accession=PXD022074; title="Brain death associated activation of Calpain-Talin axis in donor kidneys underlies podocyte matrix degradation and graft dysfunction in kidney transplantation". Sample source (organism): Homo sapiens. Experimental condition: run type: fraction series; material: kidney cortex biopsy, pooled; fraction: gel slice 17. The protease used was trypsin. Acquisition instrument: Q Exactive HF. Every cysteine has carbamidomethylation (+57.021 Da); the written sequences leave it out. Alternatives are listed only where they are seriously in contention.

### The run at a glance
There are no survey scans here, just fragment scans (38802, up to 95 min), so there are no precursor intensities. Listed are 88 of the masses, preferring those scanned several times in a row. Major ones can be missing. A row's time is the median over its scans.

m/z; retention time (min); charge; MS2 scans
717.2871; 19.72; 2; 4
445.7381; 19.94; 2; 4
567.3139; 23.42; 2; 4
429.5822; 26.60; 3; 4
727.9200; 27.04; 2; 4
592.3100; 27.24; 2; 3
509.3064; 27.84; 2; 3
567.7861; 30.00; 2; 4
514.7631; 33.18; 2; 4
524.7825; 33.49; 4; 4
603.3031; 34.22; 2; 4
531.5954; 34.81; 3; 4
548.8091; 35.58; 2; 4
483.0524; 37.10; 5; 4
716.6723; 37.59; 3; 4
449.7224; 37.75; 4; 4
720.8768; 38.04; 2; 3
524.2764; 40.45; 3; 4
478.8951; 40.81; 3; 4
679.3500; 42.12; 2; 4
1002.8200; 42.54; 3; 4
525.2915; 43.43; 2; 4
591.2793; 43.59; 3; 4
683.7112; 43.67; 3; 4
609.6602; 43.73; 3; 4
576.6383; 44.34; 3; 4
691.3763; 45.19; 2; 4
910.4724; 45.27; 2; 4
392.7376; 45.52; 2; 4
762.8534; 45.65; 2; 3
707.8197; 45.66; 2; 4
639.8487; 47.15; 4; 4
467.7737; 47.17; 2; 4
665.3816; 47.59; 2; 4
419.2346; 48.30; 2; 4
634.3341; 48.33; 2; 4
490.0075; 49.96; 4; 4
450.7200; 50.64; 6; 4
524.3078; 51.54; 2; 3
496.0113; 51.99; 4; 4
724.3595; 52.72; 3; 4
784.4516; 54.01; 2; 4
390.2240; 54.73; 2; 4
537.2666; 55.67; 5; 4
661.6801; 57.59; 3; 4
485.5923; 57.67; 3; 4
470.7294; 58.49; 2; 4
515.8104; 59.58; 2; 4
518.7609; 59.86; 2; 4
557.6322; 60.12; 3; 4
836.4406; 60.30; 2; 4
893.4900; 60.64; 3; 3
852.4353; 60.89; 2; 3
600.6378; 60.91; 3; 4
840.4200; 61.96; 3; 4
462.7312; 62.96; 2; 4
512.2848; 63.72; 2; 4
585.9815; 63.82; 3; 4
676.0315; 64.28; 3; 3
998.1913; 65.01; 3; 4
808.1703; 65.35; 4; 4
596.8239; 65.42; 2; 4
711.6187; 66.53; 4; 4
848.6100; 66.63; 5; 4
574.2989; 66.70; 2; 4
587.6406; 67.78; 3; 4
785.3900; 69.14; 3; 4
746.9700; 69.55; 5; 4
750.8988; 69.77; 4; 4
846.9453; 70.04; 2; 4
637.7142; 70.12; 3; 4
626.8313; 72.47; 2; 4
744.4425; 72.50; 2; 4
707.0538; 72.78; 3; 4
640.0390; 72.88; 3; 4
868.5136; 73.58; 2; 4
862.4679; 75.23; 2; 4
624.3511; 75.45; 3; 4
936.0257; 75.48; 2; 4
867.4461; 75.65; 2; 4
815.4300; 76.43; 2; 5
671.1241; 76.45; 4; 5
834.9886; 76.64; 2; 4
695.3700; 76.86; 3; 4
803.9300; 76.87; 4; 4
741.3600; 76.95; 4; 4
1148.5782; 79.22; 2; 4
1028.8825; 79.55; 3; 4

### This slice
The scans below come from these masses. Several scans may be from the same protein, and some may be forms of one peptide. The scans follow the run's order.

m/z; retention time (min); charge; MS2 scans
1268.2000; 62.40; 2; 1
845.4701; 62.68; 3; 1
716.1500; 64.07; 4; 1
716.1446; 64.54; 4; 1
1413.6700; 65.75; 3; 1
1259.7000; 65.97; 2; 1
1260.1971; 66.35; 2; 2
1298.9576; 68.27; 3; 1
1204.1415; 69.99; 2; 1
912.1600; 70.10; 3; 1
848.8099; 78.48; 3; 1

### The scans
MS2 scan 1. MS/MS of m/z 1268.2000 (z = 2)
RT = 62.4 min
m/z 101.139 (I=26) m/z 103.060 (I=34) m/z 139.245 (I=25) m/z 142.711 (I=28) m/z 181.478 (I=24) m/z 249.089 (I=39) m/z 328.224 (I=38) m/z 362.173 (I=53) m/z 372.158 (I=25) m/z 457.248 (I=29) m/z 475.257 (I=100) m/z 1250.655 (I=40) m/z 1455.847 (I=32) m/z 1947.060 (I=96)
Ion assignments:
1250.655 y12+
1947.060 y19+
328.224 b3+
475.257 b4+
457.248 b4-H2O+
249.089 int TM(ox)
362.173 int ITM(ox)
Top hit: IITM(ox)LPTSINAIEAYSGANGILKK isolated at M+1
Posterior probability: 60%
Other possibilities: anything else, 40%
Source protein: 3-hydroxyisobutyrate dehydrogenase, mitochondrial (HIBADH, P31937), if the peptide is right

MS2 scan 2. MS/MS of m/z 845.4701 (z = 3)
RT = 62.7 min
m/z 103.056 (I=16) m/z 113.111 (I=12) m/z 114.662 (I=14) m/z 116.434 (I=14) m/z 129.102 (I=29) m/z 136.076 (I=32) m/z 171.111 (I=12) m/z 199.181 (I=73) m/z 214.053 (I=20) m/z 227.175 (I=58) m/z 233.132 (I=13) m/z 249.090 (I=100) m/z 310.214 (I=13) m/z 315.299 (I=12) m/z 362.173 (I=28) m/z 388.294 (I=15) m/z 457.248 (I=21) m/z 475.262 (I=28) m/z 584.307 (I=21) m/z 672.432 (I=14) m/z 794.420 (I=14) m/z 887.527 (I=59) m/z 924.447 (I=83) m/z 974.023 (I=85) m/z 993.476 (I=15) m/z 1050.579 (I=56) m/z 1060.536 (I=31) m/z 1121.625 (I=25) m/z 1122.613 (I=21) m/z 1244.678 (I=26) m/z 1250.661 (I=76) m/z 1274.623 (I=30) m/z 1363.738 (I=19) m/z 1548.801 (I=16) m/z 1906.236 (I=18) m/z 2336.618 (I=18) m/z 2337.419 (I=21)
Ion assignments:
388.294 y3+
672.432 y6+
887.527 y9+
1050.579 y10+
1121.625 y11+
1250.661 y12+
1363.738 y13+
1548.801 y15+
974.023 y19++
227.175 b2+
475.262 b4+
129.102 y1-H2O+
310.214 b3-H2O+
457.248 b4-H2O+
199.181 a2+
171.111 int GI
249.090 int TM(ox)
362.173 int ITM(ox)
136.076 imm. Y
Top hit: IITM(ox)LPTSINAIEAYSGANGILKK
Posterior probability: 90%
Source protein: 3-hydroxyisobutyrate dehydrogenase, mitochondrial (HIBADH, P31937)

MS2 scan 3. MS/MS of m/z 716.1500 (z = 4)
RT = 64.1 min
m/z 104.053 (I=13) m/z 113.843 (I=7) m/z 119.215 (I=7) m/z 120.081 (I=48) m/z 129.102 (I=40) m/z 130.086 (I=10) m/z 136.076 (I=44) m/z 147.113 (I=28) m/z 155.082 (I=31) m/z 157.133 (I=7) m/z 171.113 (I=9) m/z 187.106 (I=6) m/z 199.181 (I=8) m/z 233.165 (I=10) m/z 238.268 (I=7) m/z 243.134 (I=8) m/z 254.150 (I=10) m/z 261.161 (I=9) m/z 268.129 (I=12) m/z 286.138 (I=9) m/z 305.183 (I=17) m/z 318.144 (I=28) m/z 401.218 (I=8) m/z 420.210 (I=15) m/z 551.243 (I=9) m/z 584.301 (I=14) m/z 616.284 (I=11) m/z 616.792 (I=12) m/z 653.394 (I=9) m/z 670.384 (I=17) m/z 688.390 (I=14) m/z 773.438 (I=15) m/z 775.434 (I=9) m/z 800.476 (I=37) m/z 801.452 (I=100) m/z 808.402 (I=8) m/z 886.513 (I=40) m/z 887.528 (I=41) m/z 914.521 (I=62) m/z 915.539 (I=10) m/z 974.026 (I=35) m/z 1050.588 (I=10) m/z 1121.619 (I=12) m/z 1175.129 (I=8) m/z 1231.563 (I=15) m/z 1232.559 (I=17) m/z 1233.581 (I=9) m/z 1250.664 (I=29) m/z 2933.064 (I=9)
Ion assignments:
147.113 y1+
887.528 y9+
1050.588 y10+
1121.619 y11+
1250.664 y12+
974.026 y19++
670.384 b6+
401.218 b7++
914.521 b8+
129.102 y1-H2O+
130.086 y1-NH3+
886.513 a8+
268.129 int PTS-H2O
286.138 int PTS
584.301 int PTSINA
104.053 imm. M
136.076 imm. Y
Top hit: ADRIITMLPTSINAIEAYSGANGILKK isolated at M+1
Posterior probability: 90%
Source protein: 3-hydroxyisobutyrate dehydrogenase, mitochondrial (HIBADH, P31937)

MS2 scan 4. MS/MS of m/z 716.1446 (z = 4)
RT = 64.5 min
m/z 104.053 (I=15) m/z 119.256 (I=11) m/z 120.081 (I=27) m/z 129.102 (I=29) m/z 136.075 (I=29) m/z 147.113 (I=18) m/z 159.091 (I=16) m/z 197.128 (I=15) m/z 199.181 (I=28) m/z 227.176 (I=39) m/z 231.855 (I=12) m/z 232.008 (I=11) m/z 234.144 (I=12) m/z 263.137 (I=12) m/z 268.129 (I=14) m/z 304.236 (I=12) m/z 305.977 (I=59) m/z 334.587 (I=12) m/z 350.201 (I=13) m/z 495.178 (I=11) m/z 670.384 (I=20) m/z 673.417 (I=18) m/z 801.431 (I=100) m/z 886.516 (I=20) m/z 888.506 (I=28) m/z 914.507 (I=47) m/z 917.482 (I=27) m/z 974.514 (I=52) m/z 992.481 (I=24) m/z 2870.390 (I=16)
Ion assignments:
147.113 y1+
673.417 y6+
888.506 y9+
974.514 y19++
670.384 b6+
801.431 b7+
914.507 b8+
129.102 y1-H2O+
917.482 y18-NH3++
886.516 a8+
104.053 imm. M
136.075 imm. Y
Top hit: ADRIITMLPTSINAIEAYSGAN(deam)GILKK
Posterior probability: 55%
Other possibilities: anything else, 45%
Source protein: 3-hydroxyisobutyrate dehydrogenase, mitochondrial (HIBADH, P31937), if the peptide is right

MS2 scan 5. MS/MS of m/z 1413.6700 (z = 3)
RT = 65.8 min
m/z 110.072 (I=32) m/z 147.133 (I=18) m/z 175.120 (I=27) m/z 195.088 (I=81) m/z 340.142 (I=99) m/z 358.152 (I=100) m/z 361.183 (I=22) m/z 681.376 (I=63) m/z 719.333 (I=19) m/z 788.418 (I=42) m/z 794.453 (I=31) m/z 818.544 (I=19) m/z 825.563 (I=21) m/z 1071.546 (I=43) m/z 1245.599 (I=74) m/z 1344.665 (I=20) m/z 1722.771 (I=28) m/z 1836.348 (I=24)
Ion assignments:
175.120 y1+
361.183 y3+
788.418 y7+
1071.546 y10+
1245.599 y12+
1344.665 y13+
1722.771 y31++
195.088 b2+
358.152 b3+
681.376 b6+
794.453 b7+
340.142 b3-H2O+
110.072 imm. H
Top hit: HGYPLIIYDVFPDACKEFQ(deam)DAGEQVVSSPADVAEKADR isolated at M+1
Posterior probability: 40%
Other possibilities: HGYPLIIYDVFPDACKEFQDAGEQ(deam)VVSSPADVAEKADR isolated at M+1, 30%; HGYPLIIYDVFPDACKEFQDAGEQVVSSPADVAEKADR isolated at M+2, 20%
Source protein: 3-hydroxyisobutyrate dehydrogenase, mitochondrial (HIBADH, P31937)

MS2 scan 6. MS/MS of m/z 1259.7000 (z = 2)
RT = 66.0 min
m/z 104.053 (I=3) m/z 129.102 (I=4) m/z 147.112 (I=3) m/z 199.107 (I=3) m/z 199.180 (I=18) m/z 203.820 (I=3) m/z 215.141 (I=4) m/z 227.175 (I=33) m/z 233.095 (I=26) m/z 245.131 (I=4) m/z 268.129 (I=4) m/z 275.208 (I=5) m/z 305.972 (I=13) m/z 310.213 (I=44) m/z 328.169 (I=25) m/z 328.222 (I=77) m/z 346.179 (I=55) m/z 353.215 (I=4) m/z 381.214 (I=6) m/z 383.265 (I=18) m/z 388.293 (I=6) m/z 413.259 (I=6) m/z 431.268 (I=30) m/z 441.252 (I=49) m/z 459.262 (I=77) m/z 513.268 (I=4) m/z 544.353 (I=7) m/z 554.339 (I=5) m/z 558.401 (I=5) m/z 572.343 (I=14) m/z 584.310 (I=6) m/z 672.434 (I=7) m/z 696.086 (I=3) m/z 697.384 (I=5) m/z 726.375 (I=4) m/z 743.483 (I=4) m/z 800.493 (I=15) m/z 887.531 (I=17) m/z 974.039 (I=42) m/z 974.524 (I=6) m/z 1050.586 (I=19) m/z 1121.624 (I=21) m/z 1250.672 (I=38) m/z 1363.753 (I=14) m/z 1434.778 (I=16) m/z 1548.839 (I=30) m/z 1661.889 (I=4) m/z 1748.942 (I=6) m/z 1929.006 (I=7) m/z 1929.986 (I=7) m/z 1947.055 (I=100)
Against scan 2, the neutral mass is about 16.00 Da lighter. The peaks in common include scan 2's y3+, y6+, y9+, y10+, y11+, y12+, y13+ and y19++. Moved by the same mass: that scan's b4+ to 459.262.
Ion assignments:
147.112 y1+
275.208 y2+
388.293 y3+
558.401 y5+
672.434 y6+
743.483 y7+
800.493 y8+
887.531 y9+
1050.586 y10+
1121.624 y11+
1250.672 y12+
1363.753 y13+
1434.778 y14+
1548.839 y15+
1661.889 y16+
1748.942 y17+
1947.055 y19+
974.039 y19++
227.175 b2+
328.222 b3+
459.262 b4+
572.343 b5+
129.102 y1-H2O+
1929.006 y19-H2O+
310.213 b3-H2O+
441.252 b4-H2O+
554.339 b5-H2O+
199.180 a2+
431.268 a4+
544.353 a5+
199.107 int PT
215.141 int IT
233.095 int TM
245.131 int ML
328.169 int ITM-H2O
346.179 int ITM
513.268 int PTSIN
104.053 imm. M
Top hit: IITMLPTSINAIEAYSGANGILKK
Posterior probability: 99%
Source protein: 3-hydroxyisobutyrate dehydrogenase, mitochondrial (HIBADH, P31937)

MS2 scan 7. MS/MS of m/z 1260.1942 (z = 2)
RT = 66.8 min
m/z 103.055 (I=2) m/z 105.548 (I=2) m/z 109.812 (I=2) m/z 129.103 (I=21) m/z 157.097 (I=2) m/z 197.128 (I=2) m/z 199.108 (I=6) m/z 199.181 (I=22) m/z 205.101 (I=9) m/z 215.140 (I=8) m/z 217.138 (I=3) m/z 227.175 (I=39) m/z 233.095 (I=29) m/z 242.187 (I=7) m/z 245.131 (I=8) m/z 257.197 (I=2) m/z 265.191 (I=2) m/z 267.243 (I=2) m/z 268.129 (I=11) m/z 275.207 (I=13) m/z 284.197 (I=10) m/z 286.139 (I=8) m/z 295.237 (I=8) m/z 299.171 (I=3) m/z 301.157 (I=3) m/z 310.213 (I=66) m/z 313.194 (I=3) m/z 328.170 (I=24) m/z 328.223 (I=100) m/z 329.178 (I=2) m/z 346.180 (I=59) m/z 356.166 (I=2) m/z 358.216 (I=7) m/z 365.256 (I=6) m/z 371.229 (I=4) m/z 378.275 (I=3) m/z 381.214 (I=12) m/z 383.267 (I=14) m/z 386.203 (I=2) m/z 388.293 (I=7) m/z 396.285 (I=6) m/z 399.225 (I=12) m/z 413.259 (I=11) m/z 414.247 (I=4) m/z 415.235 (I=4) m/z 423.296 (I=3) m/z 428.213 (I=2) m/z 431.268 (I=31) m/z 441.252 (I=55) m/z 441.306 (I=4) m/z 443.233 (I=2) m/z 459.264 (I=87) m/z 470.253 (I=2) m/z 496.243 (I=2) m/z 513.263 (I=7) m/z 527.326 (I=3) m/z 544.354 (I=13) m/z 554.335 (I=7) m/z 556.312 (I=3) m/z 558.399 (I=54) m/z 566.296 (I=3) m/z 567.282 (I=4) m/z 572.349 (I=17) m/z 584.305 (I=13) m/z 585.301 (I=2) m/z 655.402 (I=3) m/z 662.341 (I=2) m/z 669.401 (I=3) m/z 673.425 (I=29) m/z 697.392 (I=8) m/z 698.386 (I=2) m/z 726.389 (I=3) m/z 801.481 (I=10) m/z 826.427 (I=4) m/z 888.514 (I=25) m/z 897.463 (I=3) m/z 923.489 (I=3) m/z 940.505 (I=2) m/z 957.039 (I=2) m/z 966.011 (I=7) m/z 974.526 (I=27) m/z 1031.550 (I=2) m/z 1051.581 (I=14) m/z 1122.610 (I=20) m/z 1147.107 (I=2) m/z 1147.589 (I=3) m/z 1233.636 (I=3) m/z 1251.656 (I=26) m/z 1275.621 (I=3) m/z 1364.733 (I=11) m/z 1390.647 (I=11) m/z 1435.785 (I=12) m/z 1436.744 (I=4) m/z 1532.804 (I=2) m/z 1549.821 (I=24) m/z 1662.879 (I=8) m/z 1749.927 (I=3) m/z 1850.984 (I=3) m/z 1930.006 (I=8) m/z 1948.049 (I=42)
Compared with scan 6, this peptide measures about 0.99 Da heavier. The peaks in common include scan 6's b2+, b3+, b4+, b5+, y2+, y3+ and y5+. Moved by the same mass: scan 6's y6+ to 673.425, y8+ to 801.481, y9+ to 888.514, y10+ to 1051.581, y11+ to 1122.610.
Ion assignments:
275.207 y2+
388.293 y3+
558.399 y5+
673.425 y6+
801.481 y8+
888.514 y9+
1051.581 y10+
1122.610 y11+
1251.656 y12+
1364.733 y13+
1435.785 y14+
1549.821 y15+
1749.927 y17+
1850.984 y18+
1948.049 y19+
974.526 y19++
1147.107 y22++
227.175 b2+
328.223 b3+
459.264 b4+
572.349 b5+
669.401 b6+
129.103 y1-H2O+
257.197 y2-H2O+
1233.636 y12-H2O+
1532.804 y15-NH3+
1930.006 y19-H2O+
966.011 y19-NH3++
310.213 b3-H2O+
441.252 b4-H2O+
554.335 b5-H2O+
199.181 a2+
431.268 a4+
544.354 a5+
197.128 int IT-H2O
199.108 int PT
205.101 int TM-CO
215.140 int IT
217.138 int ML-CO
233.095 int TM
242.187 int LK
245.131 int ML
268.129 int PTS-H2O
284.197 int GIL
286.139 int PTS
299.171 int INA
328.170 int ITM-H2O
346.180 int ITM
386.203 int SINA
399.225 int LPTS
428.213 int NAIE
443.233 int TMLP
513.263 int PTSIN
584.305 int PTSINA
Top hit: IITMLPTSINAIEAYSGAN(deam)GILKK
Posterior probability: 99%
Source protein: 3-hydroxyisobutyrate dehydrogenase, mitochondrial (HIBADH, P31937)

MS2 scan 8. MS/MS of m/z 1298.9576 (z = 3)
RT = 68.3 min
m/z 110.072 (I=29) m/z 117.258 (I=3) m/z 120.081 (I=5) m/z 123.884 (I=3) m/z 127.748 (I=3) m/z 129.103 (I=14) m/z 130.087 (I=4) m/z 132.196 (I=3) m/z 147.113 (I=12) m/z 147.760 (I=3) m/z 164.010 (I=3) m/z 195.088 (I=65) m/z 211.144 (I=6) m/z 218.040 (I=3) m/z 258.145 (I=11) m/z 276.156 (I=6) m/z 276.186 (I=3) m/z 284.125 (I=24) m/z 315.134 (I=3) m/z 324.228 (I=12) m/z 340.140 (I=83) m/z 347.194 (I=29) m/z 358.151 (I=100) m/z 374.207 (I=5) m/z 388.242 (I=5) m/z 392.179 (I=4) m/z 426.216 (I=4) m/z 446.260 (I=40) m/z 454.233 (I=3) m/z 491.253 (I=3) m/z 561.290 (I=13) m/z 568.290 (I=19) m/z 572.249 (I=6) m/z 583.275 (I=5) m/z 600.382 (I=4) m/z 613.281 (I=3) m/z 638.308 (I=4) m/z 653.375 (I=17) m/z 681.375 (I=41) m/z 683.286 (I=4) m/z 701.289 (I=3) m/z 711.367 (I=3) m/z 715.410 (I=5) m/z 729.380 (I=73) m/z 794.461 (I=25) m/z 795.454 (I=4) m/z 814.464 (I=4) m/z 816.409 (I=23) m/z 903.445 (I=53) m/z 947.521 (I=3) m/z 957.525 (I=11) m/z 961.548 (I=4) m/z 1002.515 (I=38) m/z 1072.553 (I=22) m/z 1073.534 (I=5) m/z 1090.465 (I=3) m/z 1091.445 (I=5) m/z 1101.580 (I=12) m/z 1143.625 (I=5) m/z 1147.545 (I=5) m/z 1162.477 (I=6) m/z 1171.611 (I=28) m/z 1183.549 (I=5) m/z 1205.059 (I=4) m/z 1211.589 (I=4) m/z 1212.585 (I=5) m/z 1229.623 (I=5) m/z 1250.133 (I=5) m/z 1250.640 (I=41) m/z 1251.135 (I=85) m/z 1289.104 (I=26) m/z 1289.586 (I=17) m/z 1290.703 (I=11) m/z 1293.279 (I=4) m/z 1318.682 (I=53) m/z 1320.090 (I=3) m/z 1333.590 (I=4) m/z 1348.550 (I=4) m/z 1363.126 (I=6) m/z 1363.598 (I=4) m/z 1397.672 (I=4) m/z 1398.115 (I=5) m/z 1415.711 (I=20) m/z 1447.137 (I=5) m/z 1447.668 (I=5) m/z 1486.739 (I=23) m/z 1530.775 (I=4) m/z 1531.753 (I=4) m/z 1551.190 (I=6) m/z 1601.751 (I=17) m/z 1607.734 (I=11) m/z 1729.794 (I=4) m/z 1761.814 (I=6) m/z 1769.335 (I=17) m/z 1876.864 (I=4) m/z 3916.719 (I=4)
Ion assignments:
147.113 y1+
276.156 y2+
347.194 y3+
446.260 y4+
561.290 y5+
729.380 y7+
816.409 y8+
903.445 y9+
1002.515 y10+
1101.580 y11+
1229.623 y12+
1486.739 y15+
1601.751 y16+
1729.794 y17+
1876.864 y18+
1289.104 y24++
1551.190 y28++
1607.734 y29++
1769.335 y32++
195.088 b2+
358.151 b3+
568.290 b5+
681.375 b6+
794.461 b7+
957.525 b8+
1072.553 b9+
1171.611 b10+
1318.682 b11+
1415.711 b12+
1530.775 b13+
1761.814 b15+
1147.545 b19++
1205.059 b20++
1333.590 b23++
1397.672 b24++
129.103 y1-H2O+
130.087 y1-NH3+
258.145 y2-H2O+
711.367 y7-H2O+
340.140 b3-H2O+
653.375 a6+
1143.625 a10+
1293.279 p-NH3+++
211.144 int PL
284.125 int PDA
324.228 int PLI
374.207 int YPL
454.233 int PADVA
491.253 int IYDV
572.249 int PDACK
583.275 int PADVAE
701.289 int PDACKE
110.072 imm. H
120.081 imm. F
Top hit: HGYPLIIYDVFPDACKEFQDAGEQVVSSPADVAEK
Posterior probability: 99%
Source protein: 3-hydroxyisobutyrate dehydrogenase, mitochondrial (HIBADH, P31937)

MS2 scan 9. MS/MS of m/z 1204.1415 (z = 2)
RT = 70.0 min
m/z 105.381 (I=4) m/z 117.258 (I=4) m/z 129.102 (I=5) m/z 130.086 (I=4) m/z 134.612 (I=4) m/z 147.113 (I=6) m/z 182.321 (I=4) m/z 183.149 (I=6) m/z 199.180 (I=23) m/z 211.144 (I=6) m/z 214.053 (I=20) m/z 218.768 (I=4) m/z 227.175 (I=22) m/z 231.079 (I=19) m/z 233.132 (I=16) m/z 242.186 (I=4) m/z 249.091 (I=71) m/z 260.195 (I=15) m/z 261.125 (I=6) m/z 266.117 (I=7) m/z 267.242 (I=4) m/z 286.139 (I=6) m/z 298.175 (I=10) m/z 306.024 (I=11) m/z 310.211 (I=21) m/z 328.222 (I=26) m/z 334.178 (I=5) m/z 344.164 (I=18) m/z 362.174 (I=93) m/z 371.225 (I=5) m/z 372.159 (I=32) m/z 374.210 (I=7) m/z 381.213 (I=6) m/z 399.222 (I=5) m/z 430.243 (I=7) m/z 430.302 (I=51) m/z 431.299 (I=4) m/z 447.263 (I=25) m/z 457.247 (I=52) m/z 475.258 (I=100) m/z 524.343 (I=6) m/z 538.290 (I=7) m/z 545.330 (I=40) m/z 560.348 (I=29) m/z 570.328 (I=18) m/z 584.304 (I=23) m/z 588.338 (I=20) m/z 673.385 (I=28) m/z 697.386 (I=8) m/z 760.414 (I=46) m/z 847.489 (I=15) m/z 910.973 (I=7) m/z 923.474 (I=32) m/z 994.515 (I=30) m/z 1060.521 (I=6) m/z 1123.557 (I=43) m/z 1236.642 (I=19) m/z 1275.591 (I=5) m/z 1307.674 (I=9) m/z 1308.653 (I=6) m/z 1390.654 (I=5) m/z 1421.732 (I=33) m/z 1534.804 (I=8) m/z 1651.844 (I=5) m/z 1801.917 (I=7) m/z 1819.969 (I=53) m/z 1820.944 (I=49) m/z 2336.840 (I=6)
Compared with scan 2, the neutral mass is about 127.12 Da lighter. The peaks in common include that scan's b2+ and b4+. Moved by the same mass: that scan's y9+ to 760.414 (y8+ here), y10+ to 923.474 (y9+ here), y11+ to 994.515 (y10+ here), y12+ to 1123.557 (y11+ here), y13+ to 1236.642 (y12+ here).
Ion assignments:
147.113 y1+
260.195 y2+
430.302 y4+
545.330 y5+
673.385 y7+
760.414 y8+
923.474 y9+
994.515 y10+
1123.557 y11+
1236.642 y12+
1307.674 y13+
1421.732 y14+
1534.804 y15+
227.175 b2+
328.222 b3+
475.258 b4+
588.338 b5+
129.102 y1-H2O+
130.086 y1-NH3+
242.186 y2-H2O+
1801.917 y18-H2O+
310.211 b3-H2O+
457.247 b4-H2O+
524.343 b5-CH4SO+
570.328 b5-H2O+
199.180 a2+
447.263 a4+
560.348 a5+
183.149 int LP-CO
211.144 int LP
231.079 int TM(ox)-H2O
233.132 int M(ox)L-CO
249.091 int TM(ox)
261.125 int M(ox)L
286.139 int PTS
344.164 int ITM(ox)-H2O
362.174 int ITM(ox)
399.222 int LPTS
584.304 int PTSINA
Top hit: IITM(ox)LPTSINAIEAYSGAN(deam)GILK
Posterior probability: 99%
Source protein: 3-hydroxyisobutyrate dehydrogenase, mitochondrial (HIBADH, P31937)

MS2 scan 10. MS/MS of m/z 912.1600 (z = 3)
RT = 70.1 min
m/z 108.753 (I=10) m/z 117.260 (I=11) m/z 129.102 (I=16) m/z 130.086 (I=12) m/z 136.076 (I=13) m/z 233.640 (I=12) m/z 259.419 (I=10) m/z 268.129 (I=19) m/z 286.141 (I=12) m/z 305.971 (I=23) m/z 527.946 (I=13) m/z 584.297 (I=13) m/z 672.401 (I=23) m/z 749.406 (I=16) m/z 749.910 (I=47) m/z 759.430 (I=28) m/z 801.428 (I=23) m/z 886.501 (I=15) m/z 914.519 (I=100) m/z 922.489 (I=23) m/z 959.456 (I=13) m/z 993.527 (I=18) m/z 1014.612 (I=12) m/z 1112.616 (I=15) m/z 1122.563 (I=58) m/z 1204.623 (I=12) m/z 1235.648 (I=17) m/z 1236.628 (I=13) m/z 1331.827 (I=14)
Ion assignments:
672.401 y7+
759.430 y8+
922.489 y9+
993.527 y10+
1122.563 y11+
1235.648 y12+
801.428 b7+
914.519 b8+
1112.616 b10+
749.406 b14++
129.102 y1-H2O+
130.086 y1-NH3+
268.129 int PTS-H2O
286.141 int PTS
584.297 int PTSINA
136.076 imm. Y
749.910 b14++ M+1
Top hit: ADRIITMLPTSINAIEAYSGANGILK isolated at M+2
Posterior probability: 90%
Source protein: 3-hydroxyisobutyrate dehydrogenase, mitochondrial (HIBADH, P31937)

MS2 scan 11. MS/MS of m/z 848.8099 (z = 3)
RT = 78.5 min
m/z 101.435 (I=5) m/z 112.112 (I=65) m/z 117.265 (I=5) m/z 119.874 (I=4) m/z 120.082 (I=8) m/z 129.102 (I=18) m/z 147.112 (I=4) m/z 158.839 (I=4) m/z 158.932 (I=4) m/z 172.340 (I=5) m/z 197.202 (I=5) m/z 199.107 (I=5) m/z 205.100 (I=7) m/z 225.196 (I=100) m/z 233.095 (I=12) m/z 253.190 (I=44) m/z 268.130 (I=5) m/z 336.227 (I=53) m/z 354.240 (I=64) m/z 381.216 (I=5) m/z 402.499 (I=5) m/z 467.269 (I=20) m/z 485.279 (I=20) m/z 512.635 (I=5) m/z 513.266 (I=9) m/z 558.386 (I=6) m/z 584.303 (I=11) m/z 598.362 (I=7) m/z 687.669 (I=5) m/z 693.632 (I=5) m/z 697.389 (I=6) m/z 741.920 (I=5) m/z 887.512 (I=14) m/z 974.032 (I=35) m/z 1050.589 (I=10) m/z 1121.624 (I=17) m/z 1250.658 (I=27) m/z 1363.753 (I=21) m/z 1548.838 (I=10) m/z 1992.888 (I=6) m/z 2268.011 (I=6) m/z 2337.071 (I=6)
Ion assignments:
147.112 y1+
558.386 y5+
1050.589 y10+
1121.624 y11+
1250.658 y12+
1363.753 y13+
1548.838 y15+
974.032 y19++
253.190 b2+
354.240 b3+
485.279 b4+
598.362 b5+
129.102 y1-H2O+
336.227 b3-H2O+
467.269 b4-H2O+
112.112 a1+
225.196 a2+
199.107 int PT
205.100 int TM-CO
233.095 int TM
513.266 int PTSIN
584.303 int PTSINA
Top hit: (+26)-IITMLPTSINAIEAYSGANGILKK
Posterior probability: 40%
Other possibilities: anything else, 60%
Source protein: 3-hydroxyisobutyrate dehydrogenase, mitochondrial (HIBADH, P31937), if the peptide is right

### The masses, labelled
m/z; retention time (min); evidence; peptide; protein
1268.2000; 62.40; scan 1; IITM(ox)LPTSINAIEAYSGANGILKK isolated at M+1 (uncertain); HIBADH, if the peptide is right
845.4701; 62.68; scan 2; IITM(ox)LPTSINAIEAYSGANGILKK; HIBADH
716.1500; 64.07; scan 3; ADRIITMLPTSINAIEAYSGANGILKK isolated at M+1; HIBADH
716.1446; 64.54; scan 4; ADRIITMLPTSINAIEAYSGAN(deam)GILKK (uncertain); HIBADH, if the peptide is right
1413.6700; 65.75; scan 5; HGYPLIIYDVFPDACKEFQ(deam)DAGEQVVSSPADVAEKADR isolated at M+1 (uncertain); HIBADH
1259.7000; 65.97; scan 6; IITMLPTSINAIEAYSGANGILKK; HIBADH
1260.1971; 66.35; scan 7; IITMLPTSINAIEAYSGAN(deam)GILKK; HIBADH
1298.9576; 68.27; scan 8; HGYPLIIYDVFPDACKEFQDAGEQVVSSPADVAEK; HIBADH
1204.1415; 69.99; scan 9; IITM(ox)LPTSINAIEAYSGAN(deam)GILK; HIBADH
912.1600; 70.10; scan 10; ADRIITMLPTSINAIEAYSGANGILK isolated at M+2; HIBADH
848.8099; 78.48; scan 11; (+26)-IITMLPTSINAIEAYSGANGILKK (only a guess); HIBADH, if the peptide is right

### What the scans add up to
- Scans 2, 3, 5, 6, 7, 8, 9 and 10: 6 peptides of 3-hydroxyisobutyrate dehydrogenase, mitochondrial (HIBADH, P31937). These scans cover residues 61-122 of its 336 residues. Scans 1, 4 and 11 may belong here too.